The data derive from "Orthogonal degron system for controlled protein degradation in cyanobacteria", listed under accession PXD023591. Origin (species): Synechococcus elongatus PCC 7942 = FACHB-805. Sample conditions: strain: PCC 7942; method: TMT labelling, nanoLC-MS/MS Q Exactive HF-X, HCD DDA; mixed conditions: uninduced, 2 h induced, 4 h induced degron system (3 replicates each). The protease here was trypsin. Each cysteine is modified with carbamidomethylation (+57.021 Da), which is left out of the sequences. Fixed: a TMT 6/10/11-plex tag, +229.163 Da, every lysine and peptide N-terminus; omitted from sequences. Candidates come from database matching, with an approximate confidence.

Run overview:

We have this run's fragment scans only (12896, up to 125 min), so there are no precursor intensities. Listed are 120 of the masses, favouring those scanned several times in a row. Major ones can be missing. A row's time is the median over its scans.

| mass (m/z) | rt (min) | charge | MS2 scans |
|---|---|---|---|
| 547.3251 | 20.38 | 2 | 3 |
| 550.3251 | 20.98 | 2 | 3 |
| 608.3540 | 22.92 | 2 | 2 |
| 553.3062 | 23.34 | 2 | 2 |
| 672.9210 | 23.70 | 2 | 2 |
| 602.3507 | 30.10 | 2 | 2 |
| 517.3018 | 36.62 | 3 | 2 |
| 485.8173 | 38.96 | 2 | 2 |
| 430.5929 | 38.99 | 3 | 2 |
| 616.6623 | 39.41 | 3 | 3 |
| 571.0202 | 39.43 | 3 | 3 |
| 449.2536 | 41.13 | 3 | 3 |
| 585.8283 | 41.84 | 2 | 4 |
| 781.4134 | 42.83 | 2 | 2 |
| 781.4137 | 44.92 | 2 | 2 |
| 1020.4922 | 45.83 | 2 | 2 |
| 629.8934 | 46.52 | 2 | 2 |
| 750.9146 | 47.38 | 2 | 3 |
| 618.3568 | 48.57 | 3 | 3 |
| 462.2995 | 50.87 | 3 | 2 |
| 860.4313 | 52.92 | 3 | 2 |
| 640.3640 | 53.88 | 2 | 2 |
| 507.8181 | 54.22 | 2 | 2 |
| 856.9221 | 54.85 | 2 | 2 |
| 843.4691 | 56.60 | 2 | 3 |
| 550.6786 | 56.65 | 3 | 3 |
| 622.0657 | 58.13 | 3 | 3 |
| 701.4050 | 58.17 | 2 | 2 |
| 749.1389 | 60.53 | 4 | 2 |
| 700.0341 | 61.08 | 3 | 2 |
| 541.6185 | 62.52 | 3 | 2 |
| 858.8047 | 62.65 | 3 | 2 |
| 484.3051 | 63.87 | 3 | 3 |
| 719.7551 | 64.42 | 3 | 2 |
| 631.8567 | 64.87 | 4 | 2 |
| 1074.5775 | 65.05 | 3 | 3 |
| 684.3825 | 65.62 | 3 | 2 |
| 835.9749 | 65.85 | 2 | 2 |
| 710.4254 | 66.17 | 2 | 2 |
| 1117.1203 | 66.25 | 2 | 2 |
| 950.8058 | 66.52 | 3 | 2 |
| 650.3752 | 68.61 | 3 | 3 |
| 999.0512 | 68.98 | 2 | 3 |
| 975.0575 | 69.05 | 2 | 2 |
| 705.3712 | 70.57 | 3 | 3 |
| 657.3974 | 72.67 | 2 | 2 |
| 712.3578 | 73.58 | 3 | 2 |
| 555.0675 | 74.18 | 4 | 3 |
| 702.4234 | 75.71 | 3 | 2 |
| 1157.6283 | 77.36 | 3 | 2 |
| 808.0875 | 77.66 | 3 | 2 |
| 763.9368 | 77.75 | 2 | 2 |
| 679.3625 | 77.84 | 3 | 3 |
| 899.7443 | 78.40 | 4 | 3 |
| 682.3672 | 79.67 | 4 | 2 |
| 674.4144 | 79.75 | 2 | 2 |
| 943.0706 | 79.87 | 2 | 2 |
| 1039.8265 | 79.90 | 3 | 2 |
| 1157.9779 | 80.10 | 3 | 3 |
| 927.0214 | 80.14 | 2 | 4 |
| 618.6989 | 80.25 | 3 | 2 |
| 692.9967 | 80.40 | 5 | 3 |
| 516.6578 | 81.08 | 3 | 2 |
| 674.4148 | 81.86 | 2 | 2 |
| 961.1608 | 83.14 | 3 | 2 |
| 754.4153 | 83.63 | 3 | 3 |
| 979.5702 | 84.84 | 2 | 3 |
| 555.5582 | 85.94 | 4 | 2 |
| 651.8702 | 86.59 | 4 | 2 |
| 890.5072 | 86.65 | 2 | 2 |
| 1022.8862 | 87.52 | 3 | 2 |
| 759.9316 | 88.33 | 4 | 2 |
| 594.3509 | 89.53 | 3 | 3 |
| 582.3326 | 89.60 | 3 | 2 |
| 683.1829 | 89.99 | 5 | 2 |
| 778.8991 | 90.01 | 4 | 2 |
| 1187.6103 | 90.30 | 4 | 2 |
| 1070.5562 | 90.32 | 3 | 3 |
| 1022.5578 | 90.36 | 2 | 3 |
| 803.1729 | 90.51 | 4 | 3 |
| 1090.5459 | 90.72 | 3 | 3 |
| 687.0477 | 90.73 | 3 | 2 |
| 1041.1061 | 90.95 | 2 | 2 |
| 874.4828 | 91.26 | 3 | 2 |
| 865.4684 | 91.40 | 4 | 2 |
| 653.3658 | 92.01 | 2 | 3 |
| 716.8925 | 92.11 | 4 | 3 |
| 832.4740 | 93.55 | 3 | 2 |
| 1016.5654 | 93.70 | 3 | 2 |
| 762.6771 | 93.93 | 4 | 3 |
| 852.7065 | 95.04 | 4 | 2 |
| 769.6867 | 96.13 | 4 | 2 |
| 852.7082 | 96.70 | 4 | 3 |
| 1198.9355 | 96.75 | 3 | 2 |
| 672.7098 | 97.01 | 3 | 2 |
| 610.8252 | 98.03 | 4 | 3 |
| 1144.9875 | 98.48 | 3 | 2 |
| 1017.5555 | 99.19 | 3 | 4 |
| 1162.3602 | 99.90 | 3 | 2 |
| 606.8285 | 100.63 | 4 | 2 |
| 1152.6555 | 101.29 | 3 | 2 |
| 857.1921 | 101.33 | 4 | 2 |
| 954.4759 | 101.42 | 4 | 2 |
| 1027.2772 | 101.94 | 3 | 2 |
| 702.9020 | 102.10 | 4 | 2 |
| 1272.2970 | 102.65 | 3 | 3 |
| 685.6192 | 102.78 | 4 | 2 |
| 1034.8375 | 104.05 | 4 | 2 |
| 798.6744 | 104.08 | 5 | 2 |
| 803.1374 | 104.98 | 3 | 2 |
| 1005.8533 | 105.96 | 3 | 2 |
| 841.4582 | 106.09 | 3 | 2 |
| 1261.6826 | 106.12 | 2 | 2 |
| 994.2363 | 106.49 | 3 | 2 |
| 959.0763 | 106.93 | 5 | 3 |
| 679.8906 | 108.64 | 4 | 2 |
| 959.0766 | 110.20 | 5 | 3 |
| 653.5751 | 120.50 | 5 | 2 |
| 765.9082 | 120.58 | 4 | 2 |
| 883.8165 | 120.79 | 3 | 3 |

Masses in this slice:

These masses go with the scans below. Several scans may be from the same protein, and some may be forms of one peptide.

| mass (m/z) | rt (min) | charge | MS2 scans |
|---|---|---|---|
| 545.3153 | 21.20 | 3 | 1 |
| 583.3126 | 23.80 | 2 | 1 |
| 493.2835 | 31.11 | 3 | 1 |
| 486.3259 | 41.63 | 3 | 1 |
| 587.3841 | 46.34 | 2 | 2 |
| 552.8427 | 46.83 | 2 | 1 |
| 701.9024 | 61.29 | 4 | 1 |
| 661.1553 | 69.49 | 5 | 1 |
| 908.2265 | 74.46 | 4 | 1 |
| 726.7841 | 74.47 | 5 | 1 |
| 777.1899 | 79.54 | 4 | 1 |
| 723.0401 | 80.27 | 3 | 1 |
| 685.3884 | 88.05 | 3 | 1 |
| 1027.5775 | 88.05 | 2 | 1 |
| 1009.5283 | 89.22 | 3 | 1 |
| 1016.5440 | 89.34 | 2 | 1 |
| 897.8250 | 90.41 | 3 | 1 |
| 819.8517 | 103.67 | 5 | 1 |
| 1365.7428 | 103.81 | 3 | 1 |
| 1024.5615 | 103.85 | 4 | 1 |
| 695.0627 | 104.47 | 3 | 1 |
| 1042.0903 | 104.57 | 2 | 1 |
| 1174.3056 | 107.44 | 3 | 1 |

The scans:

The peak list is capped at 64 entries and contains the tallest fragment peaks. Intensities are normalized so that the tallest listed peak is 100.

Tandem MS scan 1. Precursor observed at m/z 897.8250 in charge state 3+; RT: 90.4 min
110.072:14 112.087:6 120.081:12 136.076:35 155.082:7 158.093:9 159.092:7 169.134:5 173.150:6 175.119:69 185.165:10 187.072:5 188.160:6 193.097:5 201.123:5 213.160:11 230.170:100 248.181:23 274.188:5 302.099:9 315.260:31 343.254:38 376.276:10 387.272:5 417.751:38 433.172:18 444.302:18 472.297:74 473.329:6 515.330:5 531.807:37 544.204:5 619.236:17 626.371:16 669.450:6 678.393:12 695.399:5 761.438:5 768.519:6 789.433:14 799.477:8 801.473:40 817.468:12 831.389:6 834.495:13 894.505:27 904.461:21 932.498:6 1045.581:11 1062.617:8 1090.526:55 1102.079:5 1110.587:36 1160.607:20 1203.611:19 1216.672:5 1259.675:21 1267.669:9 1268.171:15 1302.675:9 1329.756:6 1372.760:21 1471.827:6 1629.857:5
Fragment annotation: 175.119 is y(1) +R | 274.188 is y(2) +V | 387.272 is y(3) +L | 515.330 is y(4) +Q | 678.393 is y(5) +Y | 834.495 is y(6) +R | 417.751 is y(6)^2 | 531.807 is y(8)^2 +LD | 695.399 is y(11)^2 +LVD | 801.473 is y(13)^2 +LV | 894.505 is y(15)^2 +AD | 1110.587 is y(19)^2 | 343.254 is b(1) +I | 472.297 is b(2) +E | 626.371 is b(4) +PG | 789.433 is b(5) +Y | 904.461 is b(6) +D | 1090.526 is b(8) +AD | 1203.611 is b(9) +L | 1302.675 is b(10) +V | 1629.857 is b(13) +LVD | 158.093 is y(1)-NH3 | 817.468 is y(6)-NH3 | 932.498 is y(7)-NH3 | 1045.581 is y(8)-NH3 | 1160.607 is y(9)-NH3 | 1259.675 is y(10)-NH3 | 1372.760 is y(11)-NH3 | 1471.827 is y(12)-NH3 | 1102.079 is y(19)-NH3^2 | 315.260 is a(1) | 444.302 is a(2) | 761.438 is a(5) | 155.082 is internal PG | 185.165 is internal LV-CO | 187.072 is internal DA | 213.160 is internal LV | 302.099 is internal DAD | 433.172 is internal PGYD | 619.236 is internal PGYDAD | 112.087 is imm R-NH3 | 136.076 is imm Y | 230.170 is intact tag
Proposed peptides:
  IEPGYDADLVLVDLDRYQLVR: 0.99

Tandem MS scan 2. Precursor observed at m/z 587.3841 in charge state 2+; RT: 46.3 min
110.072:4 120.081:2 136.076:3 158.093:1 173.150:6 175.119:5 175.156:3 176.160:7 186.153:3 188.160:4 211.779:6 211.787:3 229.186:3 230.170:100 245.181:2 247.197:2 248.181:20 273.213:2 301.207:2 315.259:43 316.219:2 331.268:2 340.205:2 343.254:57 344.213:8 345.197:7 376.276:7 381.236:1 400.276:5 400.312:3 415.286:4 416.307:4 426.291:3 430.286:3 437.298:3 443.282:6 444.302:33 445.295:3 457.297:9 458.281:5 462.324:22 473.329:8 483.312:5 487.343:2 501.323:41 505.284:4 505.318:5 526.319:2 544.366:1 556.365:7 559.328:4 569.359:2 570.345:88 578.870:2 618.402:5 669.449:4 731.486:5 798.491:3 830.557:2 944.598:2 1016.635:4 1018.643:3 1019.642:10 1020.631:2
Fragment annotation: 376.276 is y(1) +K | 505.318 is y(2) +E | 343.254 is b(1) +L | 669.449 is b(5) | 798.491 is b(6) +E | 559.328 is y(3)-NH3 | 315.259 is a(1) | 578.870 is precursor-NH3^2 | 230.170 is intact tag
Proposed peptides:
  LAIAAEK: 0.40

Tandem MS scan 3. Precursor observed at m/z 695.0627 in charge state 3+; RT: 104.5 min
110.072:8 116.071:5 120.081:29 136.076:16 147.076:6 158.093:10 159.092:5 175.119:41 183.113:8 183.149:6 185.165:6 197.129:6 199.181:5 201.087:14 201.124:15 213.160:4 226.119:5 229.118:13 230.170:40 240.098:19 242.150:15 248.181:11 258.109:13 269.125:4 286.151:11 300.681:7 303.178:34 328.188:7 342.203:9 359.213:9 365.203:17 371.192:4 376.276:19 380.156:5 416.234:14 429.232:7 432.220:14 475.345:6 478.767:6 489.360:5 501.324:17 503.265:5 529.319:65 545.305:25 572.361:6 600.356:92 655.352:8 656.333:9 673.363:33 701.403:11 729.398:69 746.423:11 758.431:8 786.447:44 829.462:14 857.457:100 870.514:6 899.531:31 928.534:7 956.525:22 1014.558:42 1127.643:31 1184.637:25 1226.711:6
Fragment annotation: 175.119 is y(1) +R | 303.178 is y(2) +Q | 432.220 is y(3) +E | 545.305 is y(4) +L | 673.363 is y(5) +Q | 786.447 is y(6) +L | 899.531 is y(7) +I | 1014.558 is y(8) +D | 1127.643 is y(9) +L | 1226.711 is y(10) +V | 359.213 is b(1) +E | 416.234 is b(2) +G | 529.319 is b(3) +L | 600.356 is b(4) +A | 729.398 is b(5) +E | 857.457 is b(6) +Q | 956.525 is b(7) +V | 1184.637 is b(9) +LD | 158.093 is y(1)-NH3 | 286.151 is y(2)-NH3 | 655.352 is y(5)-H2O | 656.333 is y(5)-NH3 | 501.324 is a(3) | 572.361 is a(4) | 701.403 is a(5) | 829.462 is a(6) | 928.534 is a(7) | 185.165 is internal VL-CO | 201.087 is internal AE | 201.124 is internal LD-CO | 213.160 is internal VL | 229.118 is internal LD | 240.098 is internal EQ-H2O | 242.150 is internal LQ | 258.109 is internal EQ | 328.188 is internal VLD | 342.203 is internal LDI | 371.192 is internal QLE | 230.170 is intact tag
Proposed peptides:
  EGLAEQVLDILQLEQR: 0.99

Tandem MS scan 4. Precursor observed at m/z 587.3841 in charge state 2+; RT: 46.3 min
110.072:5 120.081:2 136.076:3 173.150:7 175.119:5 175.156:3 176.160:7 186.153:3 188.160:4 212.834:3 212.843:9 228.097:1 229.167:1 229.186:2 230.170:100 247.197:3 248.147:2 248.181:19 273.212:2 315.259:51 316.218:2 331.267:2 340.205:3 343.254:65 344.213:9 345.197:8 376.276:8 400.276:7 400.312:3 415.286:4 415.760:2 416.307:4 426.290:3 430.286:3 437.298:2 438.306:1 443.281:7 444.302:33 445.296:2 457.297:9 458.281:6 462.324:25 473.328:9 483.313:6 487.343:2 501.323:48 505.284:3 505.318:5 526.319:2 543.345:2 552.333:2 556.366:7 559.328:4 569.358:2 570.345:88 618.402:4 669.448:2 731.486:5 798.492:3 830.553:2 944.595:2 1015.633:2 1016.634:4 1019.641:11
Fragment annotation: 376.276 is y(1) +K | 505.318 is y(2) +E | 343.254 is b(1) +L | 669.448 is b(5) | 798.492 is b(6) +E | 559.328 is y(3)-NH3 | 315.259 is a(1) | 230.170 is intact tag
Proposed peptides:
  LAIAAEK: 0.40

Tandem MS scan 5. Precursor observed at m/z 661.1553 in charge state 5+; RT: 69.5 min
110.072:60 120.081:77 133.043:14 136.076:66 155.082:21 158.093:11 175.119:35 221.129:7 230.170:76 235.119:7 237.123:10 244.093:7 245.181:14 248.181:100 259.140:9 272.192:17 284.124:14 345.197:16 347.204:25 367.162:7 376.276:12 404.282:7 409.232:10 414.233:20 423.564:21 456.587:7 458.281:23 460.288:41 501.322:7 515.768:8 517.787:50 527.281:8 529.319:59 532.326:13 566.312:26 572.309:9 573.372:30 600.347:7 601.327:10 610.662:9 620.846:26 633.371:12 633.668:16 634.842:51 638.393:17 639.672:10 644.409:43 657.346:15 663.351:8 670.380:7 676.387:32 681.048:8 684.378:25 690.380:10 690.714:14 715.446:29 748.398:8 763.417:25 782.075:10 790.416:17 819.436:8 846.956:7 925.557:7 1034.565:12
Fragment annotation: 175.119 is y(1) +R | 347.204 is y(3) +AT | 460.288 is y(4) +L | 573.372 is y(5) +L | 644.409 is y(6) +A | 715.446 is y(7) +A | 1034.565 is b(7) | 517.787 is b(7)^2 | 566.312 is b(8)^2 +P | 634.842 is b(9)^2 +H | 423.564 is b(9)^3 | 684.378 is b(10)^2 +V | 456.587 is b(10)^3 | 790.416 is b(12)^2 +PD | 527.281 is b(12)^3 | 846.956 is b(13)^2 +L | 610.662 is b(14)^3 +H | 639.672 is b(15)^3 +S | 663.351 is b(16)^3 +A | 782.075 is b(19)^3 +IQD | 158.093 is y(1)-NH3 | 259.140 is y(2)-NH3 | 414.233 is y(8)-NH3^2 | 155.082 is internal GP | 235.119 is internal PH | 244.093 is internal QD | 110.072 is imm H | 120.081 is imm F | 230.170 is intact tag
Proposed peptides:
  REFMLAGPHVPDLHSAIQDNEAALLATR: 0.99

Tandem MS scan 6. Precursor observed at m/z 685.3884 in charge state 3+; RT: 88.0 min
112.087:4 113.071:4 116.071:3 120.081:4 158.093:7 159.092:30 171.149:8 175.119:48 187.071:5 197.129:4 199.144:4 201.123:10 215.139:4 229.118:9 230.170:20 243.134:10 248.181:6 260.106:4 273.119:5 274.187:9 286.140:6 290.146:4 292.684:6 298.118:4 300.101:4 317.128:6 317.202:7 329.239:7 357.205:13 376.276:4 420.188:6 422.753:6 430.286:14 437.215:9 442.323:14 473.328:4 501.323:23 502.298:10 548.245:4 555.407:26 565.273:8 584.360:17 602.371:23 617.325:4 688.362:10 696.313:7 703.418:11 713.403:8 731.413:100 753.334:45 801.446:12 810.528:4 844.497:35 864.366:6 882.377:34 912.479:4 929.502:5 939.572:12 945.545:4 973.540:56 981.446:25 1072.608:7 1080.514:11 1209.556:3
Fragment annotation: 175.119 is y(1) +R | 274.187 is y(2) +V | 502.298 is y(4) +VE | 617.325 is y(5) +D | 688.362 is y(6) +A | 801.446 is y(7) +L | 929.502 is y(8) +Q | 329.239 is b(1) +V | 442.323 is b(2) +L | 555.407 is b(3) +L | 810.528 is b(6) +PTG | 939.572 is b(7) +E | 158.093 is y(1)-NH3 | 912.479 is y(8)-NH3 | 286.140 is internal ADV | 112.087 is imm R-NH3 | 159.092 is imm W | 230.170 is intact tag
Proposed peptides:
  VLLPTGEWQLADVEVR: 0.99
Apparently also in the isolation window: SLATELEVVEGMQFDR, charge 3, m/z 685.02; its peaks: 290.146 is y(2) | 430.286 is b(2) | 437.215 is y(3) | 501.323 is b(3) | 565.273 is y(4) | 602.371 is b(4) | 696.313 is y(5) | 731.413 is b(5) | 753.334 is y(6) | 844.497 is b(6) | 882.377 is y(7) | 973.540 is b(7) | 981.446 is y(8) | 1072.608 is b(8) | 1080.514 is y(9) | 1209.556 is y(10)

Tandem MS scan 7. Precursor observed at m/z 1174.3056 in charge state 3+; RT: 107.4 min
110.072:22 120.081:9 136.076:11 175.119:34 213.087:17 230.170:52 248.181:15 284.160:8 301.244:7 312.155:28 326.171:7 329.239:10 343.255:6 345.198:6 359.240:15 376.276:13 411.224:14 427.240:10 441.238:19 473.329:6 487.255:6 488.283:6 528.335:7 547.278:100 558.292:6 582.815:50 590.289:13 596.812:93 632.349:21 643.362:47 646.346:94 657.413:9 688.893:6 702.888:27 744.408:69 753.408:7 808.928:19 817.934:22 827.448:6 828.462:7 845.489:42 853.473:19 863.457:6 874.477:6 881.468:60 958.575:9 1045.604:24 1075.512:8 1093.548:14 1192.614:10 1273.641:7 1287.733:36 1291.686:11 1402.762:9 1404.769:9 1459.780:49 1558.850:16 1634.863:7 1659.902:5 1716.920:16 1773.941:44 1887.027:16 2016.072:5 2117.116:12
Fragment annotation: 175.119 is y(1) +R | 359.240 is y(3) +AI | 488.283 is y(4) +E | 845.489 is y(7) +PFL | 958.575 is y(8) +L | 1045.604 is y(9) +S | 1287.733 is y(11) +IE | 1402.762 is y(12) +D | 1459.780 is y(13) +G | 1558.850 is y(14) +V | 1659.902 is y(15) +T | 1716.920 is y(16) +G | 1773.941 is y(17) +G | 1887.027 is y(18) +I | 2016.072 is y(19) +E | 2117.116 is y(20) +T | 329.239 is b(1) +V | 528.335 is b(3) +AQ | 643.362 is b(4) +D | 744.408 is b(5) +T | 881.468 is b(6) +H | 441.238 is b(6)^2 | 1093.548 is b(8) +PD | 547.278 is b(8)^2 | 1192.614 is b(9) +V | 596.812 is b(9)^2 | 1291.686 is b(10) +V | 646.346 is b(10)^2 | 1404.769 is b(11) +I | 702.888 is b(11)^2 | 753.408 is b(12)^2 +T | 1634.863 is b(13) +E | 817.934 is b(13)^2 | 874.477 is b(14)^2 +I | 828.462 is y(7)-NH3 | 863.457 is b(6)-H2O | 808.928 is b(13)-H2O^2 | 1273.641 is b(23)-NH3^2 | 301.244 is a(1) | 853.473 is a(6) | 213.087 is internal PD | 312.155 is internal PDV | 411.224 is internal PDVV | 487.255 is internal PFLE | 558.292 is internal PFLEA | 110.072 is imm H | 120.081 is imm F | 230.170 is intact tag
Proposed peptides:
  VAQDTHPDVVITEIGGTVGDIESLPFLEAIR: 0.99

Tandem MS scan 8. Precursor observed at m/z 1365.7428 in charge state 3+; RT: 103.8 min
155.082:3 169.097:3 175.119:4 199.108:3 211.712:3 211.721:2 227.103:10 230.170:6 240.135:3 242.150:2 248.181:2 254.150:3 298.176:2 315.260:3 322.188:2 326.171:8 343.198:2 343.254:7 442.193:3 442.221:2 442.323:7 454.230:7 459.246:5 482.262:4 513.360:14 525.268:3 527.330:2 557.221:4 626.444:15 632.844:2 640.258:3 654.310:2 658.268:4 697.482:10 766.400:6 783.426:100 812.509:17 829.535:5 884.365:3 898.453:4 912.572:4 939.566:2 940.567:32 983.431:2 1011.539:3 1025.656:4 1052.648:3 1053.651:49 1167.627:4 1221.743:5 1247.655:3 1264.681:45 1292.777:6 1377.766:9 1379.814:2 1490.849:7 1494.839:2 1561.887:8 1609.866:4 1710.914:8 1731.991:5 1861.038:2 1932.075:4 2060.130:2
Fragment annotation: 175.119 is y(1) +R | 322.188 is y(2) +F | 459.246 is y(3) +H | 783.426 is y(6) +PQV | 898.453 is y(7) +D | 1011.539 is y(8) +I | 1167.627 is y(10) +GV | 1264.681 is y(11) +P | 632.844 is y(11)^2 | 1377.766 is y(12) +L | 1490.849 is y(13) +L | 1561.887 is y(14) +A | 1731.991 is y(16) +GL | 1861.038 is y(17) +E | 1932.075 is y(18) +A | 2060.130 is y(19) +Q | 343.254 is b(1) +I | 442.323 is b(2) +V | 513.360 is b(3) +A | 626.444 is b(4) +I | 697.482 is b(5) +A | 812.509 is b(6) +D | 940.567 is b(7) +Q | 1053.651 is b(8) +L | 1221.743 is b(10) +PA | 1292.777 is b(11) +A | 1379.814 is b(12) +S | 1494.839 is b(13) +D | 1609.866 is b(14) +D | 1710.914 is b(15) +T | 442.221 is y(3)-NH3 | 766.400 is y(6)-NH3 | 1247.655 is y(11)-NH3 | 315.260 is a(1) | 912.572 is a(7) | 1025.656 is a(8) | 155.082 is internal PG | 169.097 is internal PA | 199.108 is internal TP | 227.103 is internal PE | 240.135 is internal PAA | 242.150 is internal QL | 254.150 is internal PGV | 326.171 is internal PEV | 442.193 is internal PAASD | 454.230 is internal DQLP | 482.262 is internal PGVID | 525.268 is internal PEVQA | 557.221 is internal PAASDD | 654.310 is internal PEVQAE | 230.170 is intact tag
Proposed peptides:
  IVAIADQLPAASDDTPEVQAEGLALLPGVIDPQVHFR: 0.99

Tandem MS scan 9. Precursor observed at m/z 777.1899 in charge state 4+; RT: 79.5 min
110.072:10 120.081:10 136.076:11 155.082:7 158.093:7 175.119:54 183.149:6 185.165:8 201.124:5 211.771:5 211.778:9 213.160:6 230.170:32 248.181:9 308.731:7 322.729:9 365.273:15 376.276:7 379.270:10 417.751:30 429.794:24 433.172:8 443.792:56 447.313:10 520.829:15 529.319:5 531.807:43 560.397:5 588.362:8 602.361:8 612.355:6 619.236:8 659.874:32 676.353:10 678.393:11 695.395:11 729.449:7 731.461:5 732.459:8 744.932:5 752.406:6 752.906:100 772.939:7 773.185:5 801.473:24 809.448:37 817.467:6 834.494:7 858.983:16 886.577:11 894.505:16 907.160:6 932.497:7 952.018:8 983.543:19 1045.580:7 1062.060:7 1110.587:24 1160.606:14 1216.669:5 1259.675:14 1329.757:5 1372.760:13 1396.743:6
Relative to scan 1, this peptide measures about 414.28 Da heavier. Shared peaks include that scan's y(1), y(5), y(6), y(6)^2, y(8)^2, y(13)^2, y(15)^2 and y(19)^2. Moved by the same mass: scan 1's b(2) to 886.577 (b(4) here).
Fragment annotation: 175.119 is y(1) +R | 678.393 is y(5) | 834.494 is y(6) +R | 417.751 is y(6)^2 | 531.807 is y(8)^2 +LD | 744.932 is y(12)^2 | 801.473 is y(13)^2 +L | 894.505 is y(15)^2 +AD | 952.018 is y(16)^2 +D | 1062.060 is y(18)^2 +GY | 1110.587 is y(19)^2 +P | 322.729 is b(2)^2 +GK | 379.270 is b(3)^2 +I | 886.577 is b(4) +E | 443.792 is b(4)^2 | 520.829 is b(6)^2 +PG | 602.361 is b(7)^2 +Y | 659.874 is b(8)^2 +D | 695.395 is b(9)^2 +A | 752.906 is b(10)^2 +D | 809.448 is b(11)^2 +L | 858.983 is b(12)^2 +V | 907.160 is b(20)^3 | 158.093 is y(1)-NH3 | 817.467 is y(6)-NH3 | 932.497 is y(7)-NH3 | 1045.580 is y(8)-NH3 | 1160.606 is y(9)-NH3 | 1259.675 is y(10)-NH3 | 1372.760 is b(9)-NH3 | 772.939 is precursor-NH3^4 | 155.082 is internal PG | 185.165 is internal LV-CO | 213.160 is internal LV | 433.172 is internal PGYD | 619.236 is internal PGYDAD | 136.076 is imm Y | 230.170 is intact tag | 773.185 is precursor-NH3^4+i
Proposed peptides:
  GKIEPGYDADLVLVDLDRYQLVR: 0.99

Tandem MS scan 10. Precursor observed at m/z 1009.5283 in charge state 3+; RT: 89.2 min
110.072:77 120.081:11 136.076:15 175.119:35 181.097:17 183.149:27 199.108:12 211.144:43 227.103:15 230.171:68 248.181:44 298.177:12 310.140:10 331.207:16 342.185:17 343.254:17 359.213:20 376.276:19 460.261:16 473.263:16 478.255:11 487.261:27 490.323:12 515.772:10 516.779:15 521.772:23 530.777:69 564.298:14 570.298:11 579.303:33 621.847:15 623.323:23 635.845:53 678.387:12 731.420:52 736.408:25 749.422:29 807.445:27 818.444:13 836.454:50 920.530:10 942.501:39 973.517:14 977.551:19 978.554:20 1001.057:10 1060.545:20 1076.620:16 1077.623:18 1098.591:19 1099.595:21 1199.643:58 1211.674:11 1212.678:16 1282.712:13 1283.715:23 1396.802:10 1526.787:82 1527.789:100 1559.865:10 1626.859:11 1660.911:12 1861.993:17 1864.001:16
Fragment annotation: 175.119 is y(1) +R | 731.420 is y(7) | 1199.643 is y(11) | 1526.787 is y(14) +PTE | 343.254 is b(1) +I | 490.323 is b(2) +F | 678.387 is b(4) +MG | 749.422 is b(5) +A | 836.454 is b(6) +S | 973.517 is b(7) +H | 487.261 is b(7)^2 | 1060.545 is b(8) +S | 530.777 is b(8)^2 | 579.303 is b(9)^2 +P | 635.845 is b(10)^2 +L | 818.444 is b(6)-H2O | 478.255 is b(7)-H2O^2 | 521.772 is b(8)-H2O^2 | 570.298 is b(9)-H2O^2 | 181.097 is internal PT-H2O | 183.149 is internal PL-CO | 199.108 is internal PT | 211.144 is internal PL | 227.103 is internal EP | 298.177 is internal SPL | 342.185 is internal PLM | 110.072 is imm H | 120.081 is imm F | 230.171 is intact tag | 1527.789 is y(14)+i
Proposed peptides:
  IFMGASHSPLMVPTEPELEPIFAAGR: 0.99
Apparently also in the isolation window: ETYLALGVPGASVAEGVR, charge 2, m/z 1009.56; its peaks: 331.207 is y(3) | 460.261 is b(2) | 623.323 is b(3) | 736.408 is b(4) | 807.445 is b(5) | 920.530 is b(6) | 942.501 is y(10) | 977.551 is b(7) | 1076.620 is b(8) | 1098.591 is y(12) | 1211.674 is y(13) | 1282.712 is y(14)

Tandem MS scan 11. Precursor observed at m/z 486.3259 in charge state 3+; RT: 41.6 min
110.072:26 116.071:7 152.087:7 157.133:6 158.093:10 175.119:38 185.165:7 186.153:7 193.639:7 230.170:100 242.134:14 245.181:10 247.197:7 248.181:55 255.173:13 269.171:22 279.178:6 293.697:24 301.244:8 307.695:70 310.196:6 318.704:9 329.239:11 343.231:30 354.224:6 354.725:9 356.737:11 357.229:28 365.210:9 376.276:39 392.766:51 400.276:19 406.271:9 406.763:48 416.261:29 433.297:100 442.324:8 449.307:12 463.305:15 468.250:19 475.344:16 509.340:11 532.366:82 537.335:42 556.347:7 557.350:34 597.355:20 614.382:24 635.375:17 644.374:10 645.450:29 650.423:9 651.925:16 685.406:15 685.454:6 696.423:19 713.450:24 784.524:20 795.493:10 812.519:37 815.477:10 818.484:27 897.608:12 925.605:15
Fragment annotation: 376.276 is y(1) +K | 433.297 is y(2) +G | 532.366 is y(3) +V | 645.450 is y(4) +I | 193.639 is b(1)^2 +R | 614.382 is b(3) +VE | 307.695 is b(3)^2 | 713.450 is b(4) +V | 357.229 is b(4)^2 | 812.519 is b(5) +V | 406.763 is b(5)^2 | 925.605 is b(6) +I | 463.305 is b(6)^2 | 597.355 is b(3)-NH3 | 696.423 is b(4)-NH3 | 795.493 is b(5)-NH3 | 685.454 is a(4) | 784.524 is a(5) | 897.608 is a(6) | 230.170 is intact tag
Proposed peptides:
  RVEVVIVGK: 0.99

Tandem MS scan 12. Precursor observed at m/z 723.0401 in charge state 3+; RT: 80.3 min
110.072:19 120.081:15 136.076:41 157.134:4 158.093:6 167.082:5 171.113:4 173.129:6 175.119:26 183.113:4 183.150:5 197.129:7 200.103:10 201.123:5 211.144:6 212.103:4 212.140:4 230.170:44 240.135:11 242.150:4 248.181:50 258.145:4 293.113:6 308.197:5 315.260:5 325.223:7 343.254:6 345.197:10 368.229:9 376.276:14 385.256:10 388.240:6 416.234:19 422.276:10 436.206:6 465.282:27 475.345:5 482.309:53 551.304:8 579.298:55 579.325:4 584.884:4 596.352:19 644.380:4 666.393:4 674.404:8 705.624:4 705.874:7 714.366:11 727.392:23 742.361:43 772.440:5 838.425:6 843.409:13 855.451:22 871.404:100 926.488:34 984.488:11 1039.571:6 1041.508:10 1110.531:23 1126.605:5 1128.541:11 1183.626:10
Fragment annotation: 175.119 is y(1) +R | 385.256 is y(3) +PL | 482.309 is y(4) +P | 596.352 is y(5) +N | 727.392 is y(6) +M | 855.451 is y(7) +Q | 926.488 is y(8) +A | 1039.571 is y(9) +L | 1126.605 is y(10) +S | 1183.626 is y(11) +G | 345.197 is b(1) +D | 416.234 is b(2) +A | 579.298 is b(3) +Y | 742.361 is b(4) +Y | 871.404 is b(5) +E | 984.488 is b(6) +I | 1041.508 is b(7) +G | 1128.541 is b(8) +S | 158.093 is y(1)-NH3 | 368.229 is y(3)-NH3 | 465.282 is y(4)-NH3 | 579.325 is y(5)-NH3 | 838.425 is y(7)-NH3 | 1110.531 is b(8)-H2O | 388.240 is a(2) | 551.304 is a(3) | 714.366 is a(4) | 843.409 is a(5) | 171.113 is internal IG | 173.129 is internal SL-CO | 183.113 is internal SL-H2O | 183.150 is internal PL-CO | 200.103 is internal AQ | 201.123 is internal SL | 211.144 is internal PL | 212.103 is internal NP | 240.135 is internal IGS-H2O | 258.145 is internal IGS | 293.113 is internal YE | 308.197 is internal PPL | 136.076 is imm Y | 230.170 is intact tag
Proposed peptides:
  DAYYEIGSLAQMNPPLR: 0.99

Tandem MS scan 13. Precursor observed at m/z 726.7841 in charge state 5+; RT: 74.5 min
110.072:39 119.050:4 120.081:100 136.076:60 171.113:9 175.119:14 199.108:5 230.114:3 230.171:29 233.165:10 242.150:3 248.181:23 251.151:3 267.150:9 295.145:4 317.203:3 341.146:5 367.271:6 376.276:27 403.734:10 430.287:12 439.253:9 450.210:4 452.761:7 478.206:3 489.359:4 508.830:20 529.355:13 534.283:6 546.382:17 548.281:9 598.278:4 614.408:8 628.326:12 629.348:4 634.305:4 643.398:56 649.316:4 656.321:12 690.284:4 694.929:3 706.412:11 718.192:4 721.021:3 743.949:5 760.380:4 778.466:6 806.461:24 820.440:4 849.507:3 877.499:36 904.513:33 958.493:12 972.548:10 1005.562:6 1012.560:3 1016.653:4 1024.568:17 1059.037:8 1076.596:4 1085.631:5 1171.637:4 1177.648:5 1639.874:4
Fragment annotation: 376.276 is y(1) +K | 489.359 is y(2) +I | 546.382 is y(3) +G | 706.412 is y(4) +C | 904.513 is y(6) +PT | 452.761 is y(6)^2 | 1005.562 is y(7) +T | 1076.596 is y(8) +A | 1177.648 is y(9) +T | 1639.874 is y(13) | 820.440 is y(13)^2 | 1059.037 is y(17)^2 | 317.203 is b(1) +S | 430.287 is b(2) +L | 529.355 is b(3) +V | 643.398 is b(4) +N | 806.461 is b(5) +Y | 877.499 is b(6) +A | 1024.568 is b(7) +F | 1171.637 is b(8) +F | 778.466 is a(5) | 849.507 is a(6) | 171.113 is internal IG | 199.108 is internal TP | 230.114 is internal GAT | 242.150 is internal IGA | 251.151 is internal LH | 267.150 is internal FF-CO | 295.145 is internal FF | 341.146 is internal PEN | 478.206 is internal PENH | 690.284 is internal PENHPD | 110.072 is imm H | 120.081 is imm F | 136.076 is imm Y | 230.171 is intact tag
Proposed peptides:
  SLVNYAFFIGATPENHPDLHTATPTCGIK: 0.99

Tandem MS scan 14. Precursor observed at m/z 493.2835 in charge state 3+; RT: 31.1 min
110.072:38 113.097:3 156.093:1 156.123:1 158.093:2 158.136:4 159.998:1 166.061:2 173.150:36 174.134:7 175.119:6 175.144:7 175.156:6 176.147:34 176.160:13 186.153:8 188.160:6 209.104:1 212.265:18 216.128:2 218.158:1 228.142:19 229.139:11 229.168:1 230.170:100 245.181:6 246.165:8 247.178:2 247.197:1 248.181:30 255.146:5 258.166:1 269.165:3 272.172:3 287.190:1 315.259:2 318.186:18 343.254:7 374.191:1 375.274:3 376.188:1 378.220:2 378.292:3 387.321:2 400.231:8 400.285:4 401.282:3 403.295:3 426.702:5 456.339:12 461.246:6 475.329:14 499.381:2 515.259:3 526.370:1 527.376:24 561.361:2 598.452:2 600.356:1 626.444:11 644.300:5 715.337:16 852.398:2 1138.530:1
Fragment annotation: 175.119 is y(1) +R | 272.172 is y(2) +P | 400.231 is y(3) +Q | 515.259 is y(4) +D | 644.300 is y(5) +E | 715.337 is y(6) +A | 852.398 is y(7) +H | 426.702 is y(7)^2 | 343.254 is b(1) +L | 456.339 is b(2) +I | 527.376 is b(3) +A | 626.444 is b(4) +V | 158.093 is y(1)-NH3 | 255.146 is y(2)-NH3 | 315.259 is a(1) | 499.381 is a(3) | 598.452 is a(4) | 110.072 is imm H | 230.170 is intact tag
Proposed peptides:
  LIAVHAEDQPR: 0.99

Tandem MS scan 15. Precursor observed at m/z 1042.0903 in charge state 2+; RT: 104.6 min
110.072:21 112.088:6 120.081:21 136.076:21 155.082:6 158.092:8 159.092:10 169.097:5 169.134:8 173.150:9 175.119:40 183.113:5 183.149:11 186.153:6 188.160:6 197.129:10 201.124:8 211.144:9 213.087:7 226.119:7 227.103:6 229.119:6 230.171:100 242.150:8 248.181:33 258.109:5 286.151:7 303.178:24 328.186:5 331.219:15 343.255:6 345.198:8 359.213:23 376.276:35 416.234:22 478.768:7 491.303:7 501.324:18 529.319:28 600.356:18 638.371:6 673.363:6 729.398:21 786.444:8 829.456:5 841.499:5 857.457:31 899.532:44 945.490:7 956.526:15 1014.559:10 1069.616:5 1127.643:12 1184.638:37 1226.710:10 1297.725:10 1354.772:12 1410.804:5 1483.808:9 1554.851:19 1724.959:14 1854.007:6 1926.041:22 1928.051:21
Same neutral mass as scan 3, at another charge and at about the same time. Shared peaks include that scan's y(1), y(2), y(5), y(6), y(7), y(8), y(9) and y(10).
Fragment annotation: 175.119 is y(1) +R | 303.178 is y(2) +Q | 673.363 is y(5) +QLE | 786.444 is y(6) +L | 899.532 is y(7) +I | 1014.559 is y(8) +D | 1127.643 is y(9) +L | 1226.710 is y(10) +V | 1354.772 is y(11) +Q | 1483.808 is y(12) +E | 1554.851 is y(13) +A | 1724.959 is y(15) +GL | 359.213 is b(1) +E | 416.234 is b(2) +G | 529.319 is b(3) +L | 600.356 is b(4) +A | 729.398 is b(5) +E | 857.457 is b(6) +Q | 956.526 is b(7) +V | 1069.616 is b(8) +L | 1184.638 is b(9) +D | 1297.725 is b(10) +I | 1410.804 is b(11) +L | 158.092 is y(1)-NH3 | 286.151 is y(2)-NH3 | 331.219 is a(1) | 501.324 is a(3) | 201.124 is internal LD-CO | 229.119 is internal LD | 242.150 is internal LQ | 258.109 is internal EQ | 328.186 is internal VLD | 112.088 is imm R-NH3 | 230.171 is intact tag
Proposed peptides:
  EGLAEQVLDILQLEQR: 0.99

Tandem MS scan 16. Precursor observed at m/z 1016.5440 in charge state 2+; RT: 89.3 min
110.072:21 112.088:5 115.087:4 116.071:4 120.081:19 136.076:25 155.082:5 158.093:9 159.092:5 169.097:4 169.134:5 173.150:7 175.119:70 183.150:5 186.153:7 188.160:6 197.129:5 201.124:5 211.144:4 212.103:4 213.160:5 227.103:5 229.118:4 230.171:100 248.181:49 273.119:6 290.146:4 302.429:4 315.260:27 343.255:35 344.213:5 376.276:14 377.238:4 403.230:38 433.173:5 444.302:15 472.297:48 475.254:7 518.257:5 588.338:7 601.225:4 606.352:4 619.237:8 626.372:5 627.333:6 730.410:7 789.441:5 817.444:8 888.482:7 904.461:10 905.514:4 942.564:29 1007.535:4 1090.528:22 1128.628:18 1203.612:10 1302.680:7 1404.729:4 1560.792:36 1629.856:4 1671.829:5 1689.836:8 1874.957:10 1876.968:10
Relative to scan 1, this peptide measures about 659.38 Da lighter. Shared peaks include that scan's b(4), b(5), b(6), b(8), b(9), b(10), b(13) and y(1).
Fragment annotation: 175.119 is y(1) +R | 290.146 is y(2) +D | 403.230 is y(3) +L | 518.257 is y(4) +D | 730.410 is y(6) +LV | 942.564 is y(8) +LV | 1128.628 is y(10) +AD | 1560.792 is y(14) | 1689.836 is y(15) +E | 343.255 is b(1) +I | 472.297 is b(2) +E | 626.372 is b(4) +PG | 789.441 is b(5) +Y | 904.461 is b(6) +D | 1090.528 is b(8) +AD | 1203.612 is b(9) +L | 1302.680 is b(10) +V | 1629.856 is b(13) +LVD | 158.093 is y(1)-NH3 | 273.119 is y(2)-NH3 | 1671.829 is y(15)-H2O | 315.260 is a(1) | 444.302 is a(2) | 1007.535 is precursor-H2O^2 | 155.082 is internal PG | 201.124 is internal DL-CO | 213.160 is internal LV | 227.103 is internal EP | 229.118 is internal DL | 433.173 is internal PGYD | 619.237 is internal PGYDAD | 112.088 is imm R-NH3 | 136.076 is imm Y | 230.171 is intact tag
Proposed peptides:
  IEPGYDADLVLVDLDR: 0.99

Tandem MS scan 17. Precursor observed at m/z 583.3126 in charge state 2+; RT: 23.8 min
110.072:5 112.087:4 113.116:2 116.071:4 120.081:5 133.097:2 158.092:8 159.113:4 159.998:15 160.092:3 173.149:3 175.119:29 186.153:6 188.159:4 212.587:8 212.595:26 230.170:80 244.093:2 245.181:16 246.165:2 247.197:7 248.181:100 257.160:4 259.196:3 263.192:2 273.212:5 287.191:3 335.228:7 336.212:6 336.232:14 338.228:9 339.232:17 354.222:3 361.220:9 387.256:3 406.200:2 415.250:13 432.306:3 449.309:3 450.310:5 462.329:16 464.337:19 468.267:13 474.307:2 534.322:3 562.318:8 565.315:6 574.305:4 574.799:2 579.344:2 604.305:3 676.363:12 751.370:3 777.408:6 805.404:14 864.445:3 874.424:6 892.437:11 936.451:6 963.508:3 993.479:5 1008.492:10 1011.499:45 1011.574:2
Fragment annotation: 175.119 is y(1) +R | 361.220 is y(3) +SV | 604.305 is y(5) +NE | 751.370 is y(6) +F | 287.191 is b(1) +G | 415.250 is b(2) +Q | 562.318 is b(3) +F | 676.363 is b(4) +N | 805.404 is b(5) +E | 892.437 is b(6) +S | 158.092 is y(1)-NH3 | 257.160 is y(2)-NH3 | 874.424 is b(6)-H2O | 259.196 is a(1) | 387.256 is a(2) | 534.322 is a(3) | 777.408 is a(5) | 864.445 is a(6) | 574.305 is precursor-H2O^2 | 574.799 is precursor-NH3^2 | 112.087 is imm R-NH3 | 120.081 is imm F | 230.170 is intact tag
Proposed peptides:
  GQFNESVR: 0.99

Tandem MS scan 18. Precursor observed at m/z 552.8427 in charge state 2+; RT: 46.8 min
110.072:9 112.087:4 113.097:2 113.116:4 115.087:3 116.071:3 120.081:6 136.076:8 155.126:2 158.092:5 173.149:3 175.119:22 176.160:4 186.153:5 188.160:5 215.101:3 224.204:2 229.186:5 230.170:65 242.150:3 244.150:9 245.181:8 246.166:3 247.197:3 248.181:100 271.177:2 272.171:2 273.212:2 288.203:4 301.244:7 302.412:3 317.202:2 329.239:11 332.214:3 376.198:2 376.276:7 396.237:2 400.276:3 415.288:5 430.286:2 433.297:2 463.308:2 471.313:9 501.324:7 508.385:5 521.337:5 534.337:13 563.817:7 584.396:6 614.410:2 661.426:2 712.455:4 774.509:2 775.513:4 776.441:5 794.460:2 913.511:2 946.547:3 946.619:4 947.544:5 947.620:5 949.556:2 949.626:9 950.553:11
Fragment annotation: 175.119 is y(1) +R | 776.441 is y(7) | 329.239 is b(1) +V | 400.276 is b(2) +A | 471.313 is b(3) +A | 584.396 is b(4) +I | 712.455 is b(5) +Q | 158.092 is y(1)-NH3 | 376.198 is y(3)-NH3 | 301.244 is a(1) | 112.087 is imm R-NH3 | 120.081 is imm F | 230.170 is intact tag
Proposed peptides:
  VAAIQFAR: 0.99

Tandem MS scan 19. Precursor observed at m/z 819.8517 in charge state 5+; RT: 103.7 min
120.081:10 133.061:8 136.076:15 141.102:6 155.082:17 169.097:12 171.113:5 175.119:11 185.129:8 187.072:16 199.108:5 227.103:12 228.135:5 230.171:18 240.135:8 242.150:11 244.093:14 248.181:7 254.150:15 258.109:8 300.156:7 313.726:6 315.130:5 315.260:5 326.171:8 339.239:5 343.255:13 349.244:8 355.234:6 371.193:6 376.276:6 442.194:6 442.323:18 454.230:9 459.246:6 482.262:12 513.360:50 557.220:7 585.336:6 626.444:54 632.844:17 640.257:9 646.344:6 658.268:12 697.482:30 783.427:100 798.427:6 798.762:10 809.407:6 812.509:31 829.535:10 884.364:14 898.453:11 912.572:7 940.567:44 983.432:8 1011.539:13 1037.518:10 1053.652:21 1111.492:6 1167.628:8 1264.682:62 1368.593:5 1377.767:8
The same neutral mass as scan 8, in a different charge state and at about the same time. Shared peaks include that scan's y(3), y(6), y(7), y(8), y(10), y(11), y(11)^2 and y(12).
Fragment annotation: 175.119 is y(1) +R | 459.246 is y(3) +HF | 783.427 is y(6) +PQV | 898.453 is y(7) +D | 300.156 is y(7)^3 | 1011.539 is y(8) +I | 1167.628 is y(10) +GV | 1264.682 is y(11) +P | 632.844 is y(11)^2 | 1377.767 is y(12) +L | 343.255 is b(1) +I | 442.323 is b(2) +V | 513.360 is b(3) +A | 626.444 is b(4) +I | 697.482 is b(5) +A | 812.509 is b(6) +D | 940.567 is b(7) +Q | 1053.652 is b(8) +L | 315.260 is a(1) | 912.572 is a(7) | 141.102 is internal PA-CO | 155.082 is internal PG | 169.097 is internal PA | 171.113 is internal VA | 185.129 is internal AI | 187.072 is internal AD | 199.108 is internal TP | 227.103 is internal PE | 228.135 is internal VQ | 240.135 is internal PAA | 242.150 is internal QL | 244.093 is internal DQ | 254.150 is internal PGV | 258.109 is internal AEG | 315.130 is internal ADQ | 326.171 is internal PEV | 355.234 is internal VAIA | 371.193 is internal AIAD | 442.194 is internal PAASD | 454.230 is internal DQLP | 482.262 is internal PGVID | 557.220 is internal PAASDD | 120.081 is imm F | 230.171 is intact tag
Proposed peptides:
  IVAIADQLPAASDDTPEVQAEGLALLPGVIDPQVHFR: 0.90

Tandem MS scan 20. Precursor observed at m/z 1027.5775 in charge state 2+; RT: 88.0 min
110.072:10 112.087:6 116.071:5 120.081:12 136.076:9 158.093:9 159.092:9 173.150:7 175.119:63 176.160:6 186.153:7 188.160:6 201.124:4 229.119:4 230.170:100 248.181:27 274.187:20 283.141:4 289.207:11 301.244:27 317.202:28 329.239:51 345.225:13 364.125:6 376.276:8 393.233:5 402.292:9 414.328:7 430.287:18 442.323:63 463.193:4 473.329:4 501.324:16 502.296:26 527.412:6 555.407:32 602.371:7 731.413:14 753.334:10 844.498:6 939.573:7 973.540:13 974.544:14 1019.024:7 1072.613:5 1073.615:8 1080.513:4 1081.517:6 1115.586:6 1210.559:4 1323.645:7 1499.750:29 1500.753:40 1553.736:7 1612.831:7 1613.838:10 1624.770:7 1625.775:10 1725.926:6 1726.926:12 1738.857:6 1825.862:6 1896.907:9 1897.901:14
The same neutral mass as scan 6, at another charge and at about the same time. The peaks in common include scan 6's b(1), b(2), b(3), b(7), y(1), y(2) and y(4).
Fragment annotation: 175.119 is y(1) +R | 274.187 is y(2) +V | 502.296 is y(4) +VE | 1115.586 is y(9) | 1499.750 is y(13) | 1612.831 is y(14) +L | 1725.926 is y(15) +L | 329.239 is b(1) +V | 442.323 is b(2) +L | 555.407 is b(3) +L | 939.573 is b(7) | 158.093 is y(1)-NH3 | 301.244 is a(1) | 414.328 is a(2) | 527.412 is a(3) | 112.087 is imm R-NH3 | 159.092 is imm W | 230.170 is intact tag | 1500.753 is y(13)+i | 1613.838 is y(14)+i | 1726.926 is y(15)+i
Proposed peptides:
  VLLPTGEWQLADVEVR: 0.90
Apparently also in the isolation window: SLATELEVVEGMQFDR, charge 2, m/z 1027.03; its peaks: 430.287 is b(2) | 501.324 is b(3) | 602.371 is b(4) | 731.413 is b(5) | 753.334 is y(6) | 844.498 is b(6) | 973.540 is b(7) | 1072.613 is b(8) | 1080.513 is y(9)

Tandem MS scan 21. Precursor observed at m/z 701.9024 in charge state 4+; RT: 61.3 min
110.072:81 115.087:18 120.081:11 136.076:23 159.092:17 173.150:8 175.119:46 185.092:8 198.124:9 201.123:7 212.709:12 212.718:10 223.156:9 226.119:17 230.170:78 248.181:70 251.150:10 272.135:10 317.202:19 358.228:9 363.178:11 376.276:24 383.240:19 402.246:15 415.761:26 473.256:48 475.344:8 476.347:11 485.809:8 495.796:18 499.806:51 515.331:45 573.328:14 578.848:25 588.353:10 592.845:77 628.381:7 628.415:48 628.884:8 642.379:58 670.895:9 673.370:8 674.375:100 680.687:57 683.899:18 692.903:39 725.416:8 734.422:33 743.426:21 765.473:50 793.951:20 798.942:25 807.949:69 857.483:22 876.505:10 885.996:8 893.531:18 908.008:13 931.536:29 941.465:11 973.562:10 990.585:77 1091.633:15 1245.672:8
Fragment annotation: 175.119 is y(1) +R | 402.246 is y(3) +LN | 515.331 is y(4) +L | 628.415 is y(5) +L | 765.473 is y(6) +H | 383.240 is y(6)^2 | 893.531 is y(7) +Q | 990.585 is y(8) +P | 495.796 is y(8)^2 | 1091.633 is y(9) +T | 358.228 is b(1) +Q | 473.256 is b(2) +D | 415.761 is b(3)^2 +K | 499.806 is b(5)^2 +PA | 592.845 is b(6)^2 +W | 642.379 is b(7)^2 +V | 692.903 is b(8)^2 +T | 743.426 is b(9)^2 +T | 807.949 is b(10)^2 +E | 857.483 is b(11)^2 +V | 908.008 is b(12)^2 +T | 272.135 is y(2)-NH3 | 876.505 is y(7)-NH3 | 973.562 is y(8)-NH3 | 683.899 is b(8)-H2O^2 | 734.422 is b(9)-H2O^2 | 798.942 is b(10)-H2O^2 | 198.124 is internal PQ-CO | 201.123 is internal VT | 223.156 is internal HL-CO | 226.119 is internal PQ | 251.150 is internal HL | 363.178 is internal PQH | 110.072 is imm H | 159.092 is imm W | 230.170 is intact tag
Proposed peptides:
  QDKPAWVTTEVTPQHLLLNR: 0.99

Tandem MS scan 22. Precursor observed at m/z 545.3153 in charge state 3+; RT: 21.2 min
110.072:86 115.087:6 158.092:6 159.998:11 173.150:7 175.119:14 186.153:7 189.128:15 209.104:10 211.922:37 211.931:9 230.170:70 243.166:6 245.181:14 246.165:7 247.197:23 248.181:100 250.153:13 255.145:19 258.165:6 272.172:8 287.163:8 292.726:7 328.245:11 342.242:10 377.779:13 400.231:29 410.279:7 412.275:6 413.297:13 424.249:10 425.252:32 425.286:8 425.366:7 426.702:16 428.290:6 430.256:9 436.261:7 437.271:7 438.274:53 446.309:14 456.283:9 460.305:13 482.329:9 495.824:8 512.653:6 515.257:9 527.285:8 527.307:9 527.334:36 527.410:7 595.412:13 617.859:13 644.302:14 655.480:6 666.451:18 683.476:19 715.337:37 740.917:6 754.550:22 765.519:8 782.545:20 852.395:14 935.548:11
Relative to scan 14, this peptide measures about 156.10 Da heavier. The peaks in common include that scan's y(1), y(2), y(3), y(4), y(5), y(6), y(7) and y(7)^2. Shifted by that mass: scan 14's b(3) to 683.476 (b(4) here), b(4) to 782.545 (b(5) here).
Fragment annotation: 175.119 is y(1) +R | 272.172 is y(2) +P | 400.231 is y(3) +Q | 515.257 is y(4) +D | 644.302 is y(5) +E | 715.337 is y(6) +A | 852.395 is y(7) +H | 426.702 is y(7)^2 | 683.476 is b(4) | 342.242 is b(4)^2 | 782.545 is b(5) +V | 460.305 is b(6)^2 +H | 495.824 is b(7)^2 +A | 617.859 is b(9)^2 +ED | 158.092 is y(1)-NH3 | 255.145 is y(2)-NH3 | 482.329 is b(2)-NH3 | 595.412 is b(3)-NH3 | 666.451 is b(4)-NH3 | 765.519 is b(5)-NH3 | 655.480 is a(4) | 754.550 is a(5) | 110.072 is imm H | 230.170 is intact tag
Proposed peptides:
  RLIAVHAEDQPR: 0.99

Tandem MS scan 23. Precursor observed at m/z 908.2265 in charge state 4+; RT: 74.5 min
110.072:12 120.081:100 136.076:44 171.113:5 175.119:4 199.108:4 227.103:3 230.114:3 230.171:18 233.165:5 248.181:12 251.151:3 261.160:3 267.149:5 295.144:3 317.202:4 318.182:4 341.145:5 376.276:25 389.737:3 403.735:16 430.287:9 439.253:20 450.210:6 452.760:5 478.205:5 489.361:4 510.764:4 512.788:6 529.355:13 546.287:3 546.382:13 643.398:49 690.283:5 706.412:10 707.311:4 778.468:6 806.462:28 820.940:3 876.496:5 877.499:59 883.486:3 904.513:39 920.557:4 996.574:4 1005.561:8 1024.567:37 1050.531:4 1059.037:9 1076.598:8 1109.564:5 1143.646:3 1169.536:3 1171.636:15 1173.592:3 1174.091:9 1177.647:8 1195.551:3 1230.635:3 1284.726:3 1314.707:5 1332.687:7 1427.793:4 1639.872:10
Same neutral mass as scan 13, at another charge and at about the same time. Recurring here: scan 13's y(4), y(6), y(6)^2, y(7), y(8), y(9), y(13) and y(17)^2.
Fragment annotation: 376.276 is y(1) +K | 489.361 is y(2) +I | 546.382 is y(3) +G | 706.412 is y(4) +C | 904.513 is y(6) +PT | 452.760 is y(6)^2 | 1005.561 is y(7) +T | 1076.598 is y(8) +A | 1177.647 is y(9) +T | 1314.707 is y(10) +H | 1427.793 is y(11) +L | 1639.872 is y(13) +PD | 1059.037 is y(17)^2 | 1109.564 is y(18)^2 +T | 1173.592 is y(20)^2 +GA | 317.202 is b(1) +S | 430.287 is b(2) +L | 529.355 is b(3) +V | 643.398 is b(4) +N | 806.462 is b(5) +Y | 877.499 is b(6) +A | 1024.567 is b(7) +F | 1171.636 is b(8) +F | 1284.726 is b(9) +I | 1050.531 is y(17)-NH3^2 | 778.468 is a(5) | 996.574 is a(7) | 1143.646 is a(8) | 171.113 is internal IG | 199.108 is internal TP | 227.103 is internal PE | 230.114 is internal GAT | 233.165 is internal FI-CO | 251.151 is internal LH | 261.160 is internal FI | 267.149 is internal FF-CO | 295.144 is internal FF | 318.182 is internal FIG | 341.145 is internal PEN | 478.205 is internal PENH | 690.283 is internal PENHPD | 110.072 is imm H | 120.081 is imm F | 136.076 is imm Y | 230.171 is intact tag | 1174.091 is y(20)^2+i
Proposed peptides:
  SLVNYAFFIGATPENHPDLHTATPTCGIK: 0.99

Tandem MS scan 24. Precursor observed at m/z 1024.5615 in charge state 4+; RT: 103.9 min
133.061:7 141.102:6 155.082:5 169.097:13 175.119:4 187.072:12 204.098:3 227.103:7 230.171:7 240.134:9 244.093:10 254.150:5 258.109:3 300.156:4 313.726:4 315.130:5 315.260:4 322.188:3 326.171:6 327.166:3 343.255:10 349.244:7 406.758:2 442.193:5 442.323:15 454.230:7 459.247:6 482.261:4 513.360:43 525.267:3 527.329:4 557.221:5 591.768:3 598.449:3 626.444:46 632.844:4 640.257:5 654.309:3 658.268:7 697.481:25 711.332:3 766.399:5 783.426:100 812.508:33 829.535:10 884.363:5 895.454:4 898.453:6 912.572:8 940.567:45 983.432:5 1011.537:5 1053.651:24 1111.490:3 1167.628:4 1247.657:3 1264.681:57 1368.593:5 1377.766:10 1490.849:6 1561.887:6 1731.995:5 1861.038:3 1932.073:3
The same neutral mass as scan 19, at another charge and at about the same time. Shared peaks include scan 19's y(6), y(7), y(7)^3, y(8), y(10), y(11), y(11)^2 and y(12).
Fragment annotation: 175.119 is y(1) +R | 322.188 is y(2) +F | 459.247 is y(3) +H | 783.426 is y(6) +PQV | 898.453 is y(7) +D | 300.156 is y(7)^3 | 1011.537 is y(8) +I | 1167.628 is y(10) +GV | 1264.681 is y(11) +P | 632.844 is y(11)^2 | 1377.766 is y(12) +L | 1490.849 is y(13) +L | 1561.887 is y(14) +A | 1731.995 is y(16) +GL | 1861.038 is y(17) +E | 1932.073 is y(18) +A | 343.255 is b(1) +I | 442.323 is b(2) +V | 513.360 is b(3) +A | 626.444 is b(4) +I | 697.481 is b(5) +A | 812.508 is b(6) +D | 940.567 is b(7) +Q | 1053.651 is b(8) +L | 766.399 is y(6)-NH3 | 1247.657 is y(11)-NH3 | 315.260 is a(1) | 598.449 is a(4) | 912.572 is a(7) | 141.102 is internal PA-CO | 155.082 is internal PG | 169.097 is internal PA | 187.072 is internal AD | 227.103 is internal PE | 240.134 is internal PAA | 244.093 is internal DQ | 254.150 is internal PGV | 258.109 is internal AEG | 315.130 is internal ADQ | 326.171 is internal PEV | 327.166 is internal PAAS | 442.193 is internal PAASD | 454.230 is internal DQLP | 482.261 is internal PGVID | 525.267 is internal PEVQA | 557.221 is internal PAASDD | 654.309 is internal PEVQAE | 230.171 is intact tag
Proposed peptides:
  IVAIADQLPAASDDTPEVQAEGLALLPGVIDPQVHFR: 0.99

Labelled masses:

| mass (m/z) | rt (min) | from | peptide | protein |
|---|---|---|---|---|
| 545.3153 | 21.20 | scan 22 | RLIAVHAEDQPR | Dihydroorotase, multifunctional complex type (Q31QZ9) |
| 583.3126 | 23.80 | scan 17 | GQFNESVR | Dihydroorotase, multifunctional complex type (Q31QZ9) |
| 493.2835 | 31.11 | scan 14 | LIAVHAEDQPR | Dihydroorotase, multifunctional complex type (Q31QZ9) |
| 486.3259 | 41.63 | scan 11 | RVEVVIVGK | pyrG |
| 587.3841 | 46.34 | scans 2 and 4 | LAIAAEK (only a guess) | Dihydroorotase, multifunctional complex type (Q31QZ9), if the peptide is right |
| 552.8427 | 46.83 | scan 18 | VAAIQFAR | pyrG |
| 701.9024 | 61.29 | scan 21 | QDKPAWVTTEVTPQHLLLNR | Dihydroorotase, multifunctional complex type (Q31QZ9) |
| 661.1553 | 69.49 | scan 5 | REFMLAGPHVPDLHSAIQDNEAALLATR | Dihydroorotase, multifunctional complex type (Q31QZ9) |
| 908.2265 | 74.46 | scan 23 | SLVNYAFFIGATPENHPDLHTATPTCGIK | Dihydroorotase, multifunctional complex type (Q31QZ9) |
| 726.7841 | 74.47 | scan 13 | SLVNYAFFIGATPENHPDLHTATPTCGIK | Dihydroorotase, multifunctional complex type (Q31QZ9) |
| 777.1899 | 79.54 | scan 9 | GKIEPGYDADLVLVDLDRYQLVR | Dihydroorotase, multifunctional complex type (Q31QZ9) |
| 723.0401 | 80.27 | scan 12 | DAYYEIGSLAQMNPPLR | Dihydroorotase, multifunctional complex type (Q31QZ9) |
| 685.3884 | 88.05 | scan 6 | VLLPTGEWQLADVEVR | Dihydroorotase, multifunctional complex type (Q31QZ9) |
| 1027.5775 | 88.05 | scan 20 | VLLPTGEWQLADVEVR | Dihydroorotase, multifunctional complex type (Q31QZ9) |
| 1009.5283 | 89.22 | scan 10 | IFMGASHSPLMVPTEPELEPIFAAGR | Dihydroorotase, multifunctional complex type (Q31QZ9) |
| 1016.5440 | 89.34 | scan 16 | IEPGYDADLVLVDLDR | Dihydroorotase, multifunctional complex type (Q31QZ9) |
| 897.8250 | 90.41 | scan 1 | IEPGYDADLVLVDLDRYQLVR | Dihydroorotase, multifunctional complex type (Q31QZ9) |
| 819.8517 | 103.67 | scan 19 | IVAIADQLPAASDDTPEVQAEGLALLPGVIDPQVHFR | Dihydroorotase, multifunctional complex type (Q31QZ9) |
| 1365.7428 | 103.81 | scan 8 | IVAIADQLPAASDDTPEVQAEGLALLPGVIDPQVHFR | Dihydroorotase, multifunctional complex type (Q31QZ9) |
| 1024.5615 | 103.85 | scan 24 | IVAIADQLPAASDDTPEVQAEGLALLPGVIDPQVHFR | Dihydroorotase, multifunctional complex type (Q31QZ9) |
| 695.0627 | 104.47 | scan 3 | EGLAEQVLDILQLEQR | pyrG |
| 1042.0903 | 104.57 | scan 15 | EGLAEQVLDILQLEQR | pyrG |
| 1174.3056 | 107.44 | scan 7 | VAQDTHPDVVITEIGGTVGDIESLPFLEAIR | pyrG |

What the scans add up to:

- Scans 1, 5, 6, 8, 9, 10, 12, 13, 14, 16, 17, 19, 20, 21, 22, 23 and 24: 13 peptides of Dihydroorotase, multifunctional complex type (Synpcc7942_0488, Q31QZ9). These scans cover residues 11-26, 30-66, 118-184, 189-216, 245-281, 366-388 and 424-431 of its 442 residues. Scans 2 and 4 may belong here too.
- Scans 3, 7, 11, 15 and 18: 4 peptides of CTP synthase (pyrG, Q54775). These scans cover residues 129-159, 255-270, 290-298 and 364-371 of its 546 residues.